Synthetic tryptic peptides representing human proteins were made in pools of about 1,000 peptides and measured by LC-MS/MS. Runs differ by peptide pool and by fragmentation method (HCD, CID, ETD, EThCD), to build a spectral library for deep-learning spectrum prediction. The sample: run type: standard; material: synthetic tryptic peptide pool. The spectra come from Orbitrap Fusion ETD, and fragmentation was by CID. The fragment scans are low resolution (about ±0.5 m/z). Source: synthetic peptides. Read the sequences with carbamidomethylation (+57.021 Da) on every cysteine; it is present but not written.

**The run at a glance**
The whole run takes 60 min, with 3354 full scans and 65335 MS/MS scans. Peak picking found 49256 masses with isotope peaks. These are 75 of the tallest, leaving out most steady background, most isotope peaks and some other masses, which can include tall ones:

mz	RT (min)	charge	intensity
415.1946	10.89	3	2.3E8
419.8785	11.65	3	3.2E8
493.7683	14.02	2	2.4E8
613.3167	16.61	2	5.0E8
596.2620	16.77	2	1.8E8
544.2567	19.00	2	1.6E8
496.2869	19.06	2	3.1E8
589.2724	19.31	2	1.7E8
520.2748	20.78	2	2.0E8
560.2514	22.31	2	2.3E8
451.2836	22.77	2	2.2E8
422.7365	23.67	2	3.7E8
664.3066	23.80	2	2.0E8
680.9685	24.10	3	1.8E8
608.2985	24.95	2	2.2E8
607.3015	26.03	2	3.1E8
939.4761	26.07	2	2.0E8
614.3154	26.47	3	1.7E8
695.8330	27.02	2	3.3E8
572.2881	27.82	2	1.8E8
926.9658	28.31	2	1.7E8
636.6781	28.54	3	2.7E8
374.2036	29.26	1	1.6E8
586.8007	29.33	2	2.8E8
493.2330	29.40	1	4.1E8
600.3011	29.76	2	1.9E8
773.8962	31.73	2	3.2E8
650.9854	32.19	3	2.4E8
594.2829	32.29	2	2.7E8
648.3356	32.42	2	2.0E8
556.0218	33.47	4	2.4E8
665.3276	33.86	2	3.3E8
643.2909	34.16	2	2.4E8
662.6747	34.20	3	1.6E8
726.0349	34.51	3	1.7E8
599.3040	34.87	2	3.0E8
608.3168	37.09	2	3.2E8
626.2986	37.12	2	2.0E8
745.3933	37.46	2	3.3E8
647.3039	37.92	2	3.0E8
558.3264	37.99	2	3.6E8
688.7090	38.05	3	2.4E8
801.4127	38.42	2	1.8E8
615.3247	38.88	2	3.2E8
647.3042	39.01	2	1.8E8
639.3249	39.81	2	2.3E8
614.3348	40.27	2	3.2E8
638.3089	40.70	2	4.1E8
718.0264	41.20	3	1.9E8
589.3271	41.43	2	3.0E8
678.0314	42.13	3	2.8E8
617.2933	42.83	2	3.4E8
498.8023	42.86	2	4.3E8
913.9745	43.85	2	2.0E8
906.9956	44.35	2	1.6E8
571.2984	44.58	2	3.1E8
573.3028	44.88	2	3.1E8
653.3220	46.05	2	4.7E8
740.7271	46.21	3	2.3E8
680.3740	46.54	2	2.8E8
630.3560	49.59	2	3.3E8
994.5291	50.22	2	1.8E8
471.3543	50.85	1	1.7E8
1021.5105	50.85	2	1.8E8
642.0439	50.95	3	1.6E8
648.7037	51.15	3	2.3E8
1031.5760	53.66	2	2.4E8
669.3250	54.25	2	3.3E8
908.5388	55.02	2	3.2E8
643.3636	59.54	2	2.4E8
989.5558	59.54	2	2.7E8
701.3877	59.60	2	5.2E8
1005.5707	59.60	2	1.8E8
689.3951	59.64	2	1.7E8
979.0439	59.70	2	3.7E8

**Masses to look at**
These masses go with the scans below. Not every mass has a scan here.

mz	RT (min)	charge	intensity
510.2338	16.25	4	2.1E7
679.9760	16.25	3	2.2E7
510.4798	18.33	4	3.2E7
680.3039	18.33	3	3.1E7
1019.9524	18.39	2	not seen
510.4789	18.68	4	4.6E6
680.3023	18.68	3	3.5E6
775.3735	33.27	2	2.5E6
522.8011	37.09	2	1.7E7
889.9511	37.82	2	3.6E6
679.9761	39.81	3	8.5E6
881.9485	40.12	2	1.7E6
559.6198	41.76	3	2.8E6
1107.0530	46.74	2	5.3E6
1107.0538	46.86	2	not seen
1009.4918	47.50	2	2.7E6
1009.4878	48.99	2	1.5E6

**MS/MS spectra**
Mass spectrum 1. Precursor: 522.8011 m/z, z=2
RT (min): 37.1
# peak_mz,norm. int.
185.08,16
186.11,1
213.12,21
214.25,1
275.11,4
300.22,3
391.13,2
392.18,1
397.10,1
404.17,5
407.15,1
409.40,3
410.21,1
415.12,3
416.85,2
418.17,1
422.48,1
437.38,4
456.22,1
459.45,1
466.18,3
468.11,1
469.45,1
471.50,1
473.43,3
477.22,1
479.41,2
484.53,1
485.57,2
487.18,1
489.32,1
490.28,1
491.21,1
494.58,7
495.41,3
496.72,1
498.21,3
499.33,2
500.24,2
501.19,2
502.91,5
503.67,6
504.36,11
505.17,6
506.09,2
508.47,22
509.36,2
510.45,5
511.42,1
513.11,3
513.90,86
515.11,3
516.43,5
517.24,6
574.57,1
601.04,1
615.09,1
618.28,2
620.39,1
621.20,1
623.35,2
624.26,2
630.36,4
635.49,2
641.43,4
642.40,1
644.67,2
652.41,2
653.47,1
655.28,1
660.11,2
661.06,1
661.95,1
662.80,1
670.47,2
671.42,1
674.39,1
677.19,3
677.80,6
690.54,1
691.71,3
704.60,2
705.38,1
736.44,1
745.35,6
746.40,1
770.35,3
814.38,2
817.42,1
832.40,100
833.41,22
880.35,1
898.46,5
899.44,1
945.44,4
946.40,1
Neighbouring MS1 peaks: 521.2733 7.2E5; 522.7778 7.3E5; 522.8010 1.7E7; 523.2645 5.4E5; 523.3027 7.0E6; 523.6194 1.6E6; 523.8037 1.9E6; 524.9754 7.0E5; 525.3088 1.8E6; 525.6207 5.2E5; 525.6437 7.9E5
Leading candidate: VLSDLLEGAK
Chance of being right: 99%
What each peak is:
y3	275.11
y4	404.17
y5	517.24
y6	630.36
y7	745.35
y8	832.40
y9	945.44
b2	213.12
b3	300.22
b4	415.12
b6	641.43
b7	770.35
b9	898.46
b6-18	623.35
a2	185.08
prec-18^2	513.90
b6+i	642.40
y7+i	746.40
y8+i	833.41
b9+i	899.44
y9+i	946.40

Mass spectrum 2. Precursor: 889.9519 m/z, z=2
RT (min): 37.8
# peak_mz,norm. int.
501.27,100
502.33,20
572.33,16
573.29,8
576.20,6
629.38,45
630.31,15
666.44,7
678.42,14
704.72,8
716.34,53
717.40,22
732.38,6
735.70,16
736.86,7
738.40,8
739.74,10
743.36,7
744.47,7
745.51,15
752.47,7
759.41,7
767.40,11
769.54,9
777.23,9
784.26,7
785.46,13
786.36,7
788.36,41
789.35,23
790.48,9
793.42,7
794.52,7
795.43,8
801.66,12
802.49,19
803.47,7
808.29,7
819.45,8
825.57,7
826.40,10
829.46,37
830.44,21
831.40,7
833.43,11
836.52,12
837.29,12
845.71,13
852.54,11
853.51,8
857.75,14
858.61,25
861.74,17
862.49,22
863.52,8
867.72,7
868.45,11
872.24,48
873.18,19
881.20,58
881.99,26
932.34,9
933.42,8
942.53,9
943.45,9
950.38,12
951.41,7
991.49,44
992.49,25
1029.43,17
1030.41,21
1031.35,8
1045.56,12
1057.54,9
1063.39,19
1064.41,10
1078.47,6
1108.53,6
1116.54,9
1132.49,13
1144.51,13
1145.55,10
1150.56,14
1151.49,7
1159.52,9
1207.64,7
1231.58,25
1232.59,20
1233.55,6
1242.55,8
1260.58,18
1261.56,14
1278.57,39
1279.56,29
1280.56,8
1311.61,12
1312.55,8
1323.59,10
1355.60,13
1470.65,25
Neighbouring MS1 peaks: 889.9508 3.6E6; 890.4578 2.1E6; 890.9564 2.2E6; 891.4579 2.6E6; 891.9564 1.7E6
Leading candidate: LSM(+15.99)SLSSDILSGAPTAGR
Chance of being right: 99%
What each peak is:
y5	501.27
y6	572.33
y7	629.38
y8	716.34
y9	829.46
y10	942.53
y11	1057.54
y12	1144.51
y13	1231.58
y17^2	833.43
b8	837.29
b9	950.38
b11	1150.56
b12	1207.64
b13	1278.57
b8-18	819.45
b9-18	932.34
b10-18	1045.56
b11-18	1132.49
b13-18	1260.58
prec-18^2	881.20
y5+i	502.33
y6+i	573.29
y7+i	630.31
y8+i	717.40
y9+i	830.44
b9+i	951.41
y12+i	1145.55
b11+i	1151.49
y13+i	1232.59
b13-18+i	1261.56
b13+i	1279.56

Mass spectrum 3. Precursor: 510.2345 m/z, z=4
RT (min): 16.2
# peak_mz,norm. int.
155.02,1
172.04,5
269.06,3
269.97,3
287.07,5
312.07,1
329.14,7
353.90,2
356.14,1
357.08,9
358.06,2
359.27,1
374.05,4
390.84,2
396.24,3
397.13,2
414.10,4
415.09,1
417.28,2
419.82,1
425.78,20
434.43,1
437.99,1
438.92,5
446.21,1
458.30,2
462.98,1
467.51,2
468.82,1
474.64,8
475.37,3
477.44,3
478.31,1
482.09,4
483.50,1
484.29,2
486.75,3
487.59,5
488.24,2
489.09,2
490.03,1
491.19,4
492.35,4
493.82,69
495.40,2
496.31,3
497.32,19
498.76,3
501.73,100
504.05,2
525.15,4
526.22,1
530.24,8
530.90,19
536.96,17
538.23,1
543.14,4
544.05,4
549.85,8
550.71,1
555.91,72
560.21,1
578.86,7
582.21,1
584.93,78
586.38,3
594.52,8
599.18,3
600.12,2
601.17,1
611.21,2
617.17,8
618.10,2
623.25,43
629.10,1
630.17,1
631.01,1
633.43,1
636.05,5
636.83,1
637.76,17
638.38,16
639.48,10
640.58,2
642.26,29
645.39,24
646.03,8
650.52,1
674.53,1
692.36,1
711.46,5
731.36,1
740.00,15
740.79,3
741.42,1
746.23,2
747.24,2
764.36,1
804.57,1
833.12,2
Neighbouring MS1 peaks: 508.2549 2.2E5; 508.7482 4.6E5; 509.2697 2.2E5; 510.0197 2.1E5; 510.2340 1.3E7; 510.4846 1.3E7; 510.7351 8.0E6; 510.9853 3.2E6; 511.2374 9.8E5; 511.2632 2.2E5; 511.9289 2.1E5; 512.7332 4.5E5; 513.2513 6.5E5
Leading candidate: NGDSGEGFSQGSHLQPHQR
Chance of being right: 99%
What each peak is:
y8^2	501.73
y9^2	530.24
y10^2	594.52
y11^2	637.76
y11^3	425.78
y12^2	711.46
y13^2	740.00
y13^3	493.82
y15^3	555.91
y16^3	584.93
y17^3	623.25
y18^3	642.26
b2	172.04
b3	287.07
b4	374.05
b7	617.17
b4-17	357.08
b5-17	414.10
b6-17	543.14
b7-18	599.18
b8-17	747.24
y14^3 or y4	536.96
b4-17+i	358.06
b5-17+i	415.09
b7+i	618.10

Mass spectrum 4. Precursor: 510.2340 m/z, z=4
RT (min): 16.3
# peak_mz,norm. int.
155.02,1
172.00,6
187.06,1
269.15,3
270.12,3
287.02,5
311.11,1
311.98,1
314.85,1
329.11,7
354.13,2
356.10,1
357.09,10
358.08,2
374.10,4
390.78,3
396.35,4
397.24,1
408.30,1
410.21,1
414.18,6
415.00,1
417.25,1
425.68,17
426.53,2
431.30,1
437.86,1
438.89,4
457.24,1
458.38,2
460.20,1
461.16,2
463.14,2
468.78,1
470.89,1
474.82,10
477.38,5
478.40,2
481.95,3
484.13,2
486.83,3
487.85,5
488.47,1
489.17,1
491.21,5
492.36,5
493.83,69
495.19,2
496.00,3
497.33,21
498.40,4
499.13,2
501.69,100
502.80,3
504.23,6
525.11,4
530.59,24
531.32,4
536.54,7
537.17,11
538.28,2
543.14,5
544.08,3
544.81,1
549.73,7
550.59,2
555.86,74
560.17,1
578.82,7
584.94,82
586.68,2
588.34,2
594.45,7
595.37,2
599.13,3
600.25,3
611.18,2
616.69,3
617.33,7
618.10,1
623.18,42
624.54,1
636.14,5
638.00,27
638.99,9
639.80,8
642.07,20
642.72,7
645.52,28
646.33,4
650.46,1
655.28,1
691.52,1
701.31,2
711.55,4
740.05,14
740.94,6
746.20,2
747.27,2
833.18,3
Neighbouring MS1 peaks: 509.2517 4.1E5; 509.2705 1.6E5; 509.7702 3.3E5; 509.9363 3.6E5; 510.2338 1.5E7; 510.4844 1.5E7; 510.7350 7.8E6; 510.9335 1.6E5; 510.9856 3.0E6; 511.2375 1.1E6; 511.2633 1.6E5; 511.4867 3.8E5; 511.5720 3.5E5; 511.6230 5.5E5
The same precursor as scan 3 and at about the same time. Recurring here: scan 3's y11^2, y11^3, y13^2, y13^3, y15^3, y16^3, y17^3 and y18^3.
Leading candidate: NGDSGEGFSQGSHLQPHQR
Chance of being right: 99%
What each peak is:
y4	537.17
y8^2	501.69
y11^2	638.00
y11^3	425.68
y12^3	474.82
y13^2	740.05
y13^3	493.83
y15^3	555.86
y16^3	584.94
y17^3	623.18
y18^3	642.07
b2	172.00
b3	287.02
b4	374.10
b4-17	357.09
b6-17	543.14
b7-18	599.13
y9^2 or y14-18^3	530.59
b4-17+i	358.08
y4+i	538.28

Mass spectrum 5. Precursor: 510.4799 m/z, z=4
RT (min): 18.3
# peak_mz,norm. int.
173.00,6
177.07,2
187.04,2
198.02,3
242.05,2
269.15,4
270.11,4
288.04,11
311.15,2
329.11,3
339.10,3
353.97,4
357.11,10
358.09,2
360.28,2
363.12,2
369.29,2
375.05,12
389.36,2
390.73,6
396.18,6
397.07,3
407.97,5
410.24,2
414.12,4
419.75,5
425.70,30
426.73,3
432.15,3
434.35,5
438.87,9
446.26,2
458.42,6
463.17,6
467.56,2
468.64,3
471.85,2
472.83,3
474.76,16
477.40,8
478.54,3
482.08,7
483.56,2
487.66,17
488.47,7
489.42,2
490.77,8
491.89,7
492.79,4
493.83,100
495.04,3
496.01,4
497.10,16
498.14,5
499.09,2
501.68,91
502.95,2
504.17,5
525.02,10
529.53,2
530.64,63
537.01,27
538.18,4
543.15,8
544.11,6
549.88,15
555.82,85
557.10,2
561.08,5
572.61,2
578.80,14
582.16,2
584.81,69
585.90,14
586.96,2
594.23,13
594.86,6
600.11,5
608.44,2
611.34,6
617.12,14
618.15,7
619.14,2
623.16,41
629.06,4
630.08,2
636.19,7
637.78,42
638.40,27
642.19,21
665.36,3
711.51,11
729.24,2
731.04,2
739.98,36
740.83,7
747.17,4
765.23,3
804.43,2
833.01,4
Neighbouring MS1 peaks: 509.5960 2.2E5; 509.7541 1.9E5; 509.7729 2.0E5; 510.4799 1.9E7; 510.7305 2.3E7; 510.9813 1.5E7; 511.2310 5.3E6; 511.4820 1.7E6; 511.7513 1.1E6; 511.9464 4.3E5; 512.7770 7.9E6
Relative to scan 3, this peptide measures about 0.98 Da heavier. Recurring here: scan 3's y11^3, y12^2, y13^2, y13^3, y15^3, y16^3, y17^3 and y18^3.
Leading candidate: N(+0.98)GDSGEGFSQGSHLQPHQR
Chance of being right: 98%
What each peak is:
y5	665.36
y8^2	501.68
y9^2	530.64
y10^2	594.23
y11^2	637.78
y11^3	425.70
y12^2	711.51
y12^3	474.76
y13^2	739.98
y13^3	493.83
y15^3	555.82
y16^3	584.81
y17^3	623.16
y18^3	642.19
b2	173.00
b3	288.04
b4	375.05
b5	432.15
b6	561.08
b8	765.23
b10^2	490.77
b4-18	357.11
b6-18	543.15
y4 or y14^3	537.01

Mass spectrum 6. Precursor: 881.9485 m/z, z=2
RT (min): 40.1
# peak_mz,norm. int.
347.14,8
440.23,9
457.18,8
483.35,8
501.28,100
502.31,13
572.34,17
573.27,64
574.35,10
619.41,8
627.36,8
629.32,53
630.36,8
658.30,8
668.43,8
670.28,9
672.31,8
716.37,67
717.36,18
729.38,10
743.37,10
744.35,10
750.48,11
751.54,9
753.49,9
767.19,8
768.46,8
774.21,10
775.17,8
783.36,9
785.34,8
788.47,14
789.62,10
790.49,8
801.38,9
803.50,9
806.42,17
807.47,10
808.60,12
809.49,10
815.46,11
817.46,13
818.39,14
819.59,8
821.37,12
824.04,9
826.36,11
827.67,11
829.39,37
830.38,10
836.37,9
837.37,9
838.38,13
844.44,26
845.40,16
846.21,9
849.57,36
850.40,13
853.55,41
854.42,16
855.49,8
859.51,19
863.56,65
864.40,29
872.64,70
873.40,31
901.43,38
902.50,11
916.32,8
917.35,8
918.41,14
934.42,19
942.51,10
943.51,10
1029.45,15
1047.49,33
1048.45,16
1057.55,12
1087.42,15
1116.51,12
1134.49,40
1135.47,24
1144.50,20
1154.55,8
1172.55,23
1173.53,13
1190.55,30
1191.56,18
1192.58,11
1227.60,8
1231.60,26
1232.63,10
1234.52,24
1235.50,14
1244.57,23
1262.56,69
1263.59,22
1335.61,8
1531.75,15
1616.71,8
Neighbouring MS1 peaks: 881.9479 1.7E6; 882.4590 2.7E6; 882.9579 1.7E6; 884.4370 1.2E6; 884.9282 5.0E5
Relative to scan 2, the neutral mass is about 16.01 Da lighter. Recurring here: scan 2's y6, y7, y8, y9, y10, y11, y12 and y13. Moved by the same mass: scan 2's b8 to 821.37, b9 to 934.42, b11 to 1134.49, b13 to 1262.56.
Leading candidate: LSMSLSSDILSGAPTAGR
Chance of being right: 90%
What each peak is:
y5	501.28
y6	572.34
y7	629.32
y8	716.37
y9	829.39
y10	942.51
y11	1057.55
y12	1144.50
y12^2	573.27
y13	1231.60
b6	619.41
b8	821.37
b9	934.42
b10	1047.49
b11	1134.49
b13	1262.56
b16	1531.75
y5-18	483.35
b9-18	916.32
b10-18	1029.45
b11-18	1116.51
b13-18	1244.57
prec-18^2	872.64
y5+i	502.31
y7+i	630.36
y8+i	717.36
y9+i	830.38
b10+i	1048.45
b11+i	1135.47
y13+i	1232.63
b13+i	1263.59

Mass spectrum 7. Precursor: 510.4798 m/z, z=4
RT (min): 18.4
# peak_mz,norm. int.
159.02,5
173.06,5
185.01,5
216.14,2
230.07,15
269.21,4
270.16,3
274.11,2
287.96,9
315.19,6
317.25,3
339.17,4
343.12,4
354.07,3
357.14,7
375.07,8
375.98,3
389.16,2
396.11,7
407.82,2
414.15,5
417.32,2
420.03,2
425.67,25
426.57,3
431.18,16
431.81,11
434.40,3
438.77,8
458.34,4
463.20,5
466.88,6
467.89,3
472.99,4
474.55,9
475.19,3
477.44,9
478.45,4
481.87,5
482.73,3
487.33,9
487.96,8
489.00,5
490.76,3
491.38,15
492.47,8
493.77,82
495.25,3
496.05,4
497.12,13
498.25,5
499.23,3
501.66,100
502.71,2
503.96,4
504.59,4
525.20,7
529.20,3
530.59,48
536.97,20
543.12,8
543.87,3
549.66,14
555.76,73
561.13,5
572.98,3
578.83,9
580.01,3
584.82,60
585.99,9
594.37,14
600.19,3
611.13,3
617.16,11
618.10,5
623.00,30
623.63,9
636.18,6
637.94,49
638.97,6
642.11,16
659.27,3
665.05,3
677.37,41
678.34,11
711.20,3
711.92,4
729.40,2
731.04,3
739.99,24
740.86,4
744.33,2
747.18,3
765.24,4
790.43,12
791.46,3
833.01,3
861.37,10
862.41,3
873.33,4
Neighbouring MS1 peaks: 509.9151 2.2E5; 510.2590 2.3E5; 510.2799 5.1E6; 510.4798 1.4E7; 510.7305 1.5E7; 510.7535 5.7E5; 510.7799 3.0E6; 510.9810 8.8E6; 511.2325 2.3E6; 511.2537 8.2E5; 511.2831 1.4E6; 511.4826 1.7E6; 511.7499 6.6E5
The same precursor as scan 5 and at about the same time. The peaks in common include that scan's y10^2, y11^2, y12^3, y13^2, y13^3, y15^3, y17^3 and y18^3.
Leading candidate: N(+0.98)GDSGEGFSQGSHLQPHQR
Chance of being right: 98%
What each peak is:
y4	536.97
y5	665.05
y8^2	501.66
y9^2	530.59
y10^2	594.37
y11^2	637.94
y12^3	474.55
y13^2	739.99
y13^3	493.77
y15^3	555.76
y17^3	623.00
y18^3	642.11
b3	287.96
b4	375.07
b5	431.81
b4+i	375.98

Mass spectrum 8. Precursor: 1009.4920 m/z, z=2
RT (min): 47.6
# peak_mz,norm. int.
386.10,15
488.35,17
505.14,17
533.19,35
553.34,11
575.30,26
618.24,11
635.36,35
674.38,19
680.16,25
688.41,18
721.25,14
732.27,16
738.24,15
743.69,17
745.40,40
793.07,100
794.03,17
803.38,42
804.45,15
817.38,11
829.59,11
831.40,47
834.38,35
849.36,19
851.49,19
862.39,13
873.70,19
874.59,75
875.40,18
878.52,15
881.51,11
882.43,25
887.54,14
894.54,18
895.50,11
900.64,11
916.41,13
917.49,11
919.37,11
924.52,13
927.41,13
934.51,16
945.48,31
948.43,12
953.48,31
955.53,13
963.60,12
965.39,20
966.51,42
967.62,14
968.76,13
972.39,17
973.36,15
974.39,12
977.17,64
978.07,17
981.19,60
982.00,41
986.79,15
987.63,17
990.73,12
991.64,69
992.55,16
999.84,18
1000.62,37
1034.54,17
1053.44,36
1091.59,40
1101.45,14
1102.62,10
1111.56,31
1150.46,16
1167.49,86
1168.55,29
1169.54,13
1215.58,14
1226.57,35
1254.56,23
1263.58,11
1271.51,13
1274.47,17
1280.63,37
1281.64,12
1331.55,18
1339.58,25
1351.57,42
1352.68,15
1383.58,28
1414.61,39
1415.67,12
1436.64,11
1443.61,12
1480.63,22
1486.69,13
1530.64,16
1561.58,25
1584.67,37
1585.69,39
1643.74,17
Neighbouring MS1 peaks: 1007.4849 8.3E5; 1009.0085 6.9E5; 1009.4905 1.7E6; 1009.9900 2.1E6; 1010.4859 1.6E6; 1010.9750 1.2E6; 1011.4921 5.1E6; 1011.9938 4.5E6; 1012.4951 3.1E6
Leading candidate: YLNFEAINSYEVDIEAK
Chance of being right: 99%
What each peak is:
y5	575.30
y6	674.38
y7	803.38
y8	966.51
y9	1053.44
y10	1167.49
y11	1280.63
y12	1351.57
y13	1480.63
b6	738.24
b7	851.49
b8	965.39
b10	1215.58
b12	1443.61
y10-17	1150.46
y11-17	1263.58
b6-17	721.25
b7-17	834.38
b9-18	1034.54
a13	1530.64
a14	1643.74
b8-17 or y8-18	948.43
prec-18^2	1000.62
y7+i	804.45
y8+i	967.62
y10+i	1168.55
y11+i	1281.64
y12+i	1352.68

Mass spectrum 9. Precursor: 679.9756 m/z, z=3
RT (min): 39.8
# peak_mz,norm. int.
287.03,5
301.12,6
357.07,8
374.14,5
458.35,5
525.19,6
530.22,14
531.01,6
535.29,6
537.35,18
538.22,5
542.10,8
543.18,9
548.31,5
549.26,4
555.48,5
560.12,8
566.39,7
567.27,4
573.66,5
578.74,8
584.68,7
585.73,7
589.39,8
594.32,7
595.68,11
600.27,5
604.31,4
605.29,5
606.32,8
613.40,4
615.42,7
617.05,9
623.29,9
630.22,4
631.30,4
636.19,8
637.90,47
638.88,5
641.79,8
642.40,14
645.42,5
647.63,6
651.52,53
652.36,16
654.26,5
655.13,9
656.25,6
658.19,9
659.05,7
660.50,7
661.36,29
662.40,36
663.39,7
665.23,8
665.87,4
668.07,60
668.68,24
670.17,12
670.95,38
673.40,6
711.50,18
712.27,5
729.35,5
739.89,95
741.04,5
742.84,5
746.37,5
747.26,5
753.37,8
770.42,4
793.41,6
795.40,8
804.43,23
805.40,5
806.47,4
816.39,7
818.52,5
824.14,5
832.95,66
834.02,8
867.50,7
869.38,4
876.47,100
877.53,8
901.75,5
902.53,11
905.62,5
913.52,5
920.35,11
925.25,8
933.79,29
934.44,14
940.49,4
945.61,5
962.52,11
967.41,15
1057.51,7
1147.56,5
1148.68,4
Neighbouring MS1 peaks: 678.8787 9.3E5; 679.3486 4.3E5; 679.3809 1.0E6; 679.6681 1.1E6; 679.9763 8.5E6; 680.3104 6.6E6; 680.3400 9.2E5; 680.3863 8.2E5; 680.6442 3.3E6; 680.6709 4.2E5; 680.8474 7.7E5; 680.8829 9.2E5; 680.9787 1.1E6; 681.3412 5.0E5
Same neutral mass as scan 4, in a different charge state, but 24 min later. Recurring here: that scan's b3, b4, y4, y11^2, y13^2, y17^3 and y18^3.
Leading candidate: NGDSGEGFSQGSHLQPHQR
Chance of being right: 99%
What each peak is:
y4	537.35
y9^2	530.22
y11^2	637.90
y12^2	711.50
y13^2	739.89
y14^2	804.43
y15^2	832.95
y16^2	876.47
y17^2	933.79
y17^3	623.29
y18^2	962.52
y18^3	642.40
b3	287.03
b4	374.14
b6	560.12
b6-17	543.18
b7 or y17-18^3	617.05
y4+i	538.22

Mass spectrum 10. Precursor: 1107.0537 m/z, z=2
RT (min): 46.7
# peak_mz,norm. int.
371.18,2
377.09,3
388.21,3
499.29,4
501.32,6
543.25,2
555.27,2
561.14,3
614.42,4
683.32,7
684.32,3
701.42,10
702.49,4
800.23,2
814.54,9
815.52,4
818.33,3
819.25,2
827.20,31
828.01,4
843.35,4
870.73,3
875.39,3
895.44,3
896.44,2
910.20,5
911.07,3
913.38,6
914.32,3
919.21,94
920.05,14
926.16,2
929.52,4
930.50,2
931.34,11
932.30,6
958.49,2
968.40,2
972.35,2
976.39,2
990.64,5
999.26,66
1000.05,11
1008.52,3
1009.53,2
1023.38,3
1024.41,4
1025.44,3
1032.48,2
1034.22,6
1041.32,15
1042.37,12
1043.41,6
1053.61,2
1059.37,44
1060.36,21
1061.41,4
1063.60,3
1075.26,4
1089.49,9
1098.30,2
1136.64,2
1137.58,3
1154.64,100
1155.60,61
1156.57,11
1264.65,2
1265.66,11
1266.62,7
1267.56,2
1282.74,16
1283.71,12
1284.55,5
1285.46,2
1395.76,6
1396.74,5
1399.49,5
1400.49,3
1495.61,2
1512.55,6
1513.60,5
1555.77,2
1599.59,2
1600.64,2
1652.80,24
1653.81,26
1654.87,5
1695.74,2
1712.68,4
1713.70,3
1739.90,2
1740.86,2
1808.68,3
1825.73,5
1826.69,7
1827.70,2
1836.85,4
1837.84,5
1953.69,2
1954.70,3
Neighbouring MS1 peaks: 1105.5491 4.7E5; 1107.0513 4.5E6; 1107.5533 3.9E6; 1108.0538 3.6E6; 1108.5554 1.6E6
Leading candidate: SECPSPCLQPQDLSLLQIK
Chance of being right: 99%
What each peak is:
y3	388.21
y4	501.32
y5	614.42
y6	701.42
y7	814.54
y8	929.52
y10	1154.64
y11	1282.74
y12	1395.76
y14	1652.80
y14^2	827.20
y16^2	919.21
y17^2	999.26
y18^2	1063.60
b3	377.09
b5	561.14
b7	818.33
b8	931.34
b9	1059.37
b11	1284.55
b12	1399.49
b13	1512.55
b14	1599.59
b15	1712.68
b16	1825.73
y3-17	371.18
y6-18	683.32
y10-18	1136.64
y10-17	1137.58
y11-18	1264.65
y11-17	1265.66
b5-18	543.25
b7-18	800.23
b8-18	913.38
b9-18	1041.32
b13-17	1495.61
b15-17	1695.74
y6+i	702.49
y7+i	815.52
b7+i	819.25
y8+i	930.50
b8+i	932.30
b9+i	1060.36
y10+i	1155.60
y11+i	1283.71
b11+i	1285.46
y12+i	1396.74
b12+i	1400.49
b13+i	1513.60
b14+i	1600.64
y14+i	1653.81
b15+i	1713.70
b16+i	1826.69

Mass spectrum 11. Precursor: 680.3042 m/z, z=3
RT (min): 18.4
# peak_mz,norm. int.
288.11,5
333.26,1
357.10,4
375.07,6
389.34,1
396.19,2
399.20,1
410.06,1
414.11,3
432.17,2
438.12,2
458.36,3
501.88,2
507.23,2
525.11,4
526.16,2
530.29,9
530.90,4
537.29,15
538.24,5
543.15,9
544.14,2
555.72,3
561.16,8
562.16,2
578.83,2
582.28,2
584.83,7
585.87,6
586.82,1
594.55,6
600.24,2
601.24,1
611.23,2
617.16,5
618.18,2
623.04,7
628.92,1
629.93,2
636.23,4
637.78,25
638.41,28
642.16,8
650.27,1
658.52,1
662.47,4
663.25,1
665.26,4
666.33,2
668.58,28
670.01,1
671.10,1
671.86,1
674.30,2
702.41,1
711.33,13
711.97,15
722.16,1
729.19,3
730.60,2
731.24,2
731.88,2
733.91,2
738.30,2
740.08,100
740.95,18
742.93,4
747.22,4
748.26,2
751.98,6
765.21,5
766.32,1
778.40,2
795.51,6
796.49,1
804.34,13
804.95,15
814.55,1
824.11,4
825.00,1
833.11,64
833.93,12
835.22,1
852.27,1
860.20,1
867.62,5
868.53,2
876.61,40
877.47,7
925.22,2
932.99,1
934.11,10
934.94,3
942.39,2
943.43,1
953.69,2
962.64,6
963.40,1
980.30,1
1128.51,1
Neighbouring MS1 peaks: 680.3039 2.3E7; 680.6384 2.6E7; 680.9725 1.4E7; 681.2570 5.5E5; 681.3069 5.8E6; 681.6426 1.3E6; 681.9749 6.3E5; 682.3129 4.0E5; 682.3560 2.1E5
Same neutral mass as scan 5, in a different charge state and at about the same time. Recurring here: scan 5's b6, b8, y5, y9^2, y10^2, y11^2, y12^2 and y13^2.
Leading candidate: N(+0.98)GDSGEGFSQGSHLQPHQR
Chance of being right: 98%
What each peak is:
y4	537.29
y5	665.26
y9^2	530.29
y10^2	594.55
y11^2	637.78
y12^2	711.33
y13^2	740.08
y14^2	804.34
y15^2	833.11
y16^2	876.61
y17^2	934.11
y18^2	962.64
b3	288.11
b4	375.07
b6	561.16
b8	765.21
b15^2	751.98
b4-18	357.10
b5-18	414.11
b6-18	543.15
b7-18	600.24
b8-18	747.22
y4+i	538.24
b6+i	562.16
b7-18+i	601.24
y5+i	666.33
b8+i	766.32

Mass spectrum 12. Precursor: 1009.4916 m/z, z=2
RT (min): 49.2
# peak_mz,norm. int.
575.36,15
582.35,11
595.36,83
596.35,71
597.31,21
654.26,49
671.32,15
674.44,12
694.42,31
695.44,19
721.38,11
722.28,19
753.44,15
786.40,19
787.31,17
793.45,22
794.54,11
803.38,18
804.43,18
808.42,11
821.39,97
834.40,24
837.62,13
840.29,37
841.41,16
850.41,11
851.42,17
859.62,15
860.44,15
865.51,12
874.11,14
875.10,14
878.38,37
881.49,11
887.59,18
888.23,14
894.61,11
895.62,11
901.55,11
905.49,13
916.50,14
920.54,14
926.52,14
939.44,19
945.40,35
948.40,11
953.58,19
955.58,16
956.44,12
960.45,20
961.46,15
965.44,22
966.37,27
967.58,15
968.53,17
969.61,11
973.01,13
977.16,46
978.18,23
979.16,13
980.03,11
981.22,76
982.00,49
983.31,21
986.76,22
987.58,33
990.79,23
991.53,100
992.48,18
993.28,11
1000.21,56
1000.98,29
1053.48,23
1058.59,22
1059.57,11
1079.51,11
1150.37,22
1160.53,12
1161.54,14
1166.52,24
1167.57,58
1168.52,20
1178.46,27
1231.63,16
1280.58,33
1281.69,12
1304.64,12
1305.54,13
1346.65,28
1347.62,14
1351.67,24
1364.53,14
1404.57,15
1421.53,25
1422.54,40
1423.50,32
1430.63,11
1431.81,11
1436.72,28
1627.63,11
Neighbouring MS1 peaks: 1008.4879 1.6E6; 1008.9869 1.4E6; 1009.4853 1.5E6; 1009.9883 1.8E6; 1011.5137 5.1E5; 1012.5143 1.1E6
Same precursor as scan 8, but 2 min later. The peaks in common include that scan's y5, y6, y7, y8, y9, y10, y11 and y12.
Leading candidate: YLNFEAINSYEVDIEAK
Chance of being right: 90%
What each peak is:
y5	575.36
y6	674.44
y7	803.38
y8	966.37
y9	1053.48
y10	1167.57
y11	1280.58
y12	1351.67
y14	1627.63
b7	851.42
b8	965.44
y7-17	786.40
b6-17	721.38
b7-17	834.40
b8-17 or y8-18	948.40
prec-18^2	1000.21
y10+i	1168.52
y11+i	1281.69

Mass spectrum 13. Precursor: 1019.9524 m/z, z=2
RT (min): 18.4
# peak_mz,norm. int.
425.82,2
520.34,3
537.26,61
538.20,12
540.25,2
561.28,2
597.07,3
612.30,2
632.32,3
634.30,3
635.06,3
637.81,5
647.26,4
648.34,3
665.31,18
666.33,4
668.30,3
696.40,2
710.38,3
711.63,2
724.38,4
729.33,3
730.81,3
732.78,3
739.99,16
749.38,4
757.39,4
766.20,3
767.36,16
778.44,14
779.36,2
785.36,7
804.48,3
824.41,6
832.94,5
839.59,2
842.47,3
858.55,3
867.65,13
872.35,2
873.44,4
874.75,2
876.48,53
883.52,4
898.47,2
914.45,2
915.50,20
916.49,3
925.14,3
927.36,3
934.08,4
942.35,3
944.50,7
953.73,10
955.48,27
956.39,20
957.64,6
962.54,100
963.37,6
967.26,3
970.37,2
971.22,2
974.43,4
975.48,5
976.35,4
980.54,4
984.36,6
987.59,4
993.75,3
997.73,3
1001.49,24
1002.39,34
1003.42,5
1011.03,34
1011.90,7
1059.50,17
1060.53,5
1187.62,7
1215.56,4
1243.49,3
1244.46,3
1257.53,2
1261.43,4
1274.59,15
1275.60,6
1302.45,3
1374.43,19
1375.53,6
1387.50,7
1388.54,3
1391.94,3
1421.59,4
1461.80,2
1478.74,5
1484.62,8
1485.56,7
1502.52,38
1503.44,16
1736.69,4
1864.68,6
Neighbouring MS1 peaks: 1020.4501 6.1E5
The same neutral mass as scan 7, in a different charge state and at about the same time. Shared peaks include that scan's y4, y5, y11^2 and y13^2.
Leading candidate: N(+0.98)GDSGEGFSQGSHLQPHQR
Chance of being right: 99%
What each peak is:
y4	537.26
y5	665.31
y6	778.44
y7	915.50
y8	1002.39
y9	1059.50
y10	1187.62
y11	1274.59
y11^2	637.81
y12	1421.59
y13	1478.74
y13^2	739.99
y15^2	832.94
y16^2	876.48
y18^2	962.54
b6	561.28
b13	1261.43
b14	1374.43
b15	1502.52
b17	1736.69
b18	1864.68
y5-18	647.26
y7-17	898.47
y11-17	1257.53
y16-18^2	867.65
b13-18	1243.49
b15-18	1484.62
prec-18^2	1011.03
y4+i	538.20
y5+i	666.33
y6+i	779.36
y7+i	916.49
y8+i	1003.42
y9+i	1060.53
y11+i	1275.60
b14+i	1375.53
b15+i	1503.44

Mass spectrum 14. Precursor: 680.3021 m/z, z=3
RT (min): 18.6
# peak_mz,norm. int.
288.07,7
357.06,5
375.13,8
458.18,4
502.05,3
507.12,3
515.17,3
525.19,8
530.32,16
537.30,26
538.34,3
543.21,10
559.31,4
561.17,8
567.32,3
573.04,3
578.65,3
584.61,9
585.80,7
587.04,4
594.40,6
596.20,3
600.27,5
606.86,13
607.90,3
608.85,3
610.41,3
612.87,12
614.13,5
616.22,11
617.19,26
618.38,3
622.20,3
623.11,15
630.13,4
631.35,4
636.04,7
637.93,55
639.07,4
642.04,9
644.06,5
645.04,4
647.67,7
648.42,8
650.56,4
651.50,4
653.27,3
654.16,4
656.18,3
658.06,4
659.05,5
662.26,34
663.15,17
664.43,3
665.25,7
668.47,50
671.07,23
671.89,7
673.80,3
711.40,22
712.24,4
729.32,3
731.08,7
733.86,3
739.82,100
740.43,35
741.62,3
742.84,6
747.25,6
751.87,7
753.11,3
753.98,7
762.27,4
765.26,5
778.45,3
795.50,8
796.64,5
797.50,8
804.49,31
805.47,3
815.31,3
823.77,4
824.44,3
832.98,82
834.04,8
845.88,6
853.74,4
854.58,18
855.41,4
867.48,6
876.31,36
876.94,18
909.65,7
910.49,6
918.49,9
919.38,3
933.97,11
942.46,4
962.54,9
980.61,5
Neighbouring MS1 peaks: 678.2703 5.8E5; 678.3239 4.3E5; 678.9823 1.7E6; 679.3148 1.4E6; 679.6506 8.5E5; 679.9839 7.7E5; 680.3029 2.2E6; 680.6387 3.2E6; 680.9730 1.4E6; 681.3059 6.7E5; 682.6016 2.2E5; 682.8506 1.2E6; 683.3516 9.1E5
The same neutral mass as scan 7, at another charge and at about the same time. The peaks in common include scan 7's b3, b4, y4, y5, y9^2, y11^2, y13^2 and y18^3.
Leading candidate: N(+0.98)GDSGEGFSQGSHLQPHQR
Chance of being right: 99%
What each peak is:
y4	537.30
y5	665.25
y6	778.45
y9^2	530.32
y11^2	637.93
y12^2	711.40
y13^2	739.82
y14^2	804.49
y15^2	832.98
y16^2	876.31
y17^2	933.97
y18^2	962.54
y18^3	642.04
b3	288.07
b4	375.13
b6	561.17
b8	765.26
b6-18	543.21
y4+i	538.34

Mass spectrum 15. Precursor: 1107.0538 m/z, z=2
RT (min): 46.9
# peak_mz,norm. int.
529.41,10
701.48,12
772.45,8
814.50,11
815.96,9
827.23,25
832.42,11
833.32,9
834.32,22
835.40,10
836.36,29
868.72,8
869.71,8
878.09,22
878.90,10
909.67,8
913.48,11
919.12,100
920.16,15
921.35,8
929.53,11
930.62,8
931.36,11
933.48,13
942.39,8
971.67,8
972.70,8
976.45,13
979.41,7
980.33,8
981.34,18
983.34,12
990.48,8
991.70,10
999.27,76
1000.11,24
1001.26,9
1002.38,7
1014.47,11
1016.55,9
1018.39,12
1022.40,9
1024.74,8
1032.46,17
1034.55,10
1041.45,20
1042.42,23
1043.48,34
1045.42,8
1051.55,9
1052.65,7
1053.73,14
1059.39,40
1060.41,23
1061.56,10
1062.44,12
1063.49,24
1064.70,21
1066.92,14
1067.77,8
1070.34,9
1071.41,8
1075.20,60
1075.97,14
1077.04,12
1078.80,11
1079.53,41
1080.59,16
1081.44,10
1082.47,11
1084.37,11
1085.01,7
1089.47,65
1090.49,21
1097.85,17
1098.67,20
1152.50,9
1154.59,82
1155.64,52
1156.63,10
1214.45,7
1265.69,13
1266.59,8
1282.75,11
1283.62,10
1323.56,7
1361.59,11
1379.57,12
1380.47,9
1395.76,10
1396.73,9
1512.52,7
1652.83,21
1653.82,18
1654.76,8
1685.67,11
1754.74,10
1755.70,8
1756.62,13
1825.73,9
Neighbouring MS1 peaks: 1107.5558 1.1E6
Same precursor as scan 10 and at about the same time. The peaks in common include scan 10's y8, y10, y11, y12, y14, y16^2, y17^2 and y18^2.
Leading candidate: SECPSPCLQPQDLSLLQIK
Chance of being right: 99%
What each peak is:
y6	701.48
y7	814.50
y8	929.53
y9^2	529.41
y10	1154.59
y11	1282.75
y12	1395.76
y14	1652.83
y16^2	919.12
y17^2	999.27
y18^2	1063.49
b8	931.36
b9	1059.39
b13	1512.52
b16	1825.73
y11-17	1265.69
b9-18	1041.45
b9-17	1042.42
prec-18^2	1097.85
y8+i	930.62
b9+i	1060.41
y10+i	1155.64
y11-17+i	1266.59
y11+i	1283.62
y12+i	1396.73
y14+i	1653.82

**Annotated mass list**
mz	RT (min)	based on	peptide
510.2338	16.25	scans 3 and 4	NGDSGEGFSQGSHLQPHQR
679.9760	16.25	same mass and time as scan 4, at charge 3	NGDSGEGFSQGSHLQPHQR
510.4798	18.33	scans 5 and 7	N(+0.98)GDSGEGFSQGSHLQPHQR
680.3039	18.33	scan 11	N(+0.98)GDSGEGFSQGSHLQPHQR
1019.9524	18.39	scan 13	N(+0.98)GDSGEGFSQGSHLQPHQR
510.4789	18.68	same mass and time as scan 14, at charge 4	N(+0.98)GDSGEGFSQGSHLQPHQR
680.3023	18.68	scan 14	N(+0.98)GDSGEGFSQGSHLQPHQR
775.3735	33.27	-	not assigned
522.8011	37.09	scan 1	VLSDLLEGAK
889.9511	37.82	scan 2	LSM(+15.99)SLSSDILSGAPTAGR
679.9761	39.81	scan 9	NGDSGEGFSQGSHLQPHQR
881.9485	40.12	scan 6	LSMSLSSDILSGAPTAGR
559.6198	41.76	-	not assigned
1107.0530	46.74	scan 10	SECPSPCLQPQDLSLLQIK
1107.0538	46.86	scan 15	SECPSPCLQPQDLSLLQIK
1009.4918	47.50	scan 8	YLNFEAINSYEVDIEAK
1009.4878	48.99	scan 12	YLNFEAINSYEVDIEAK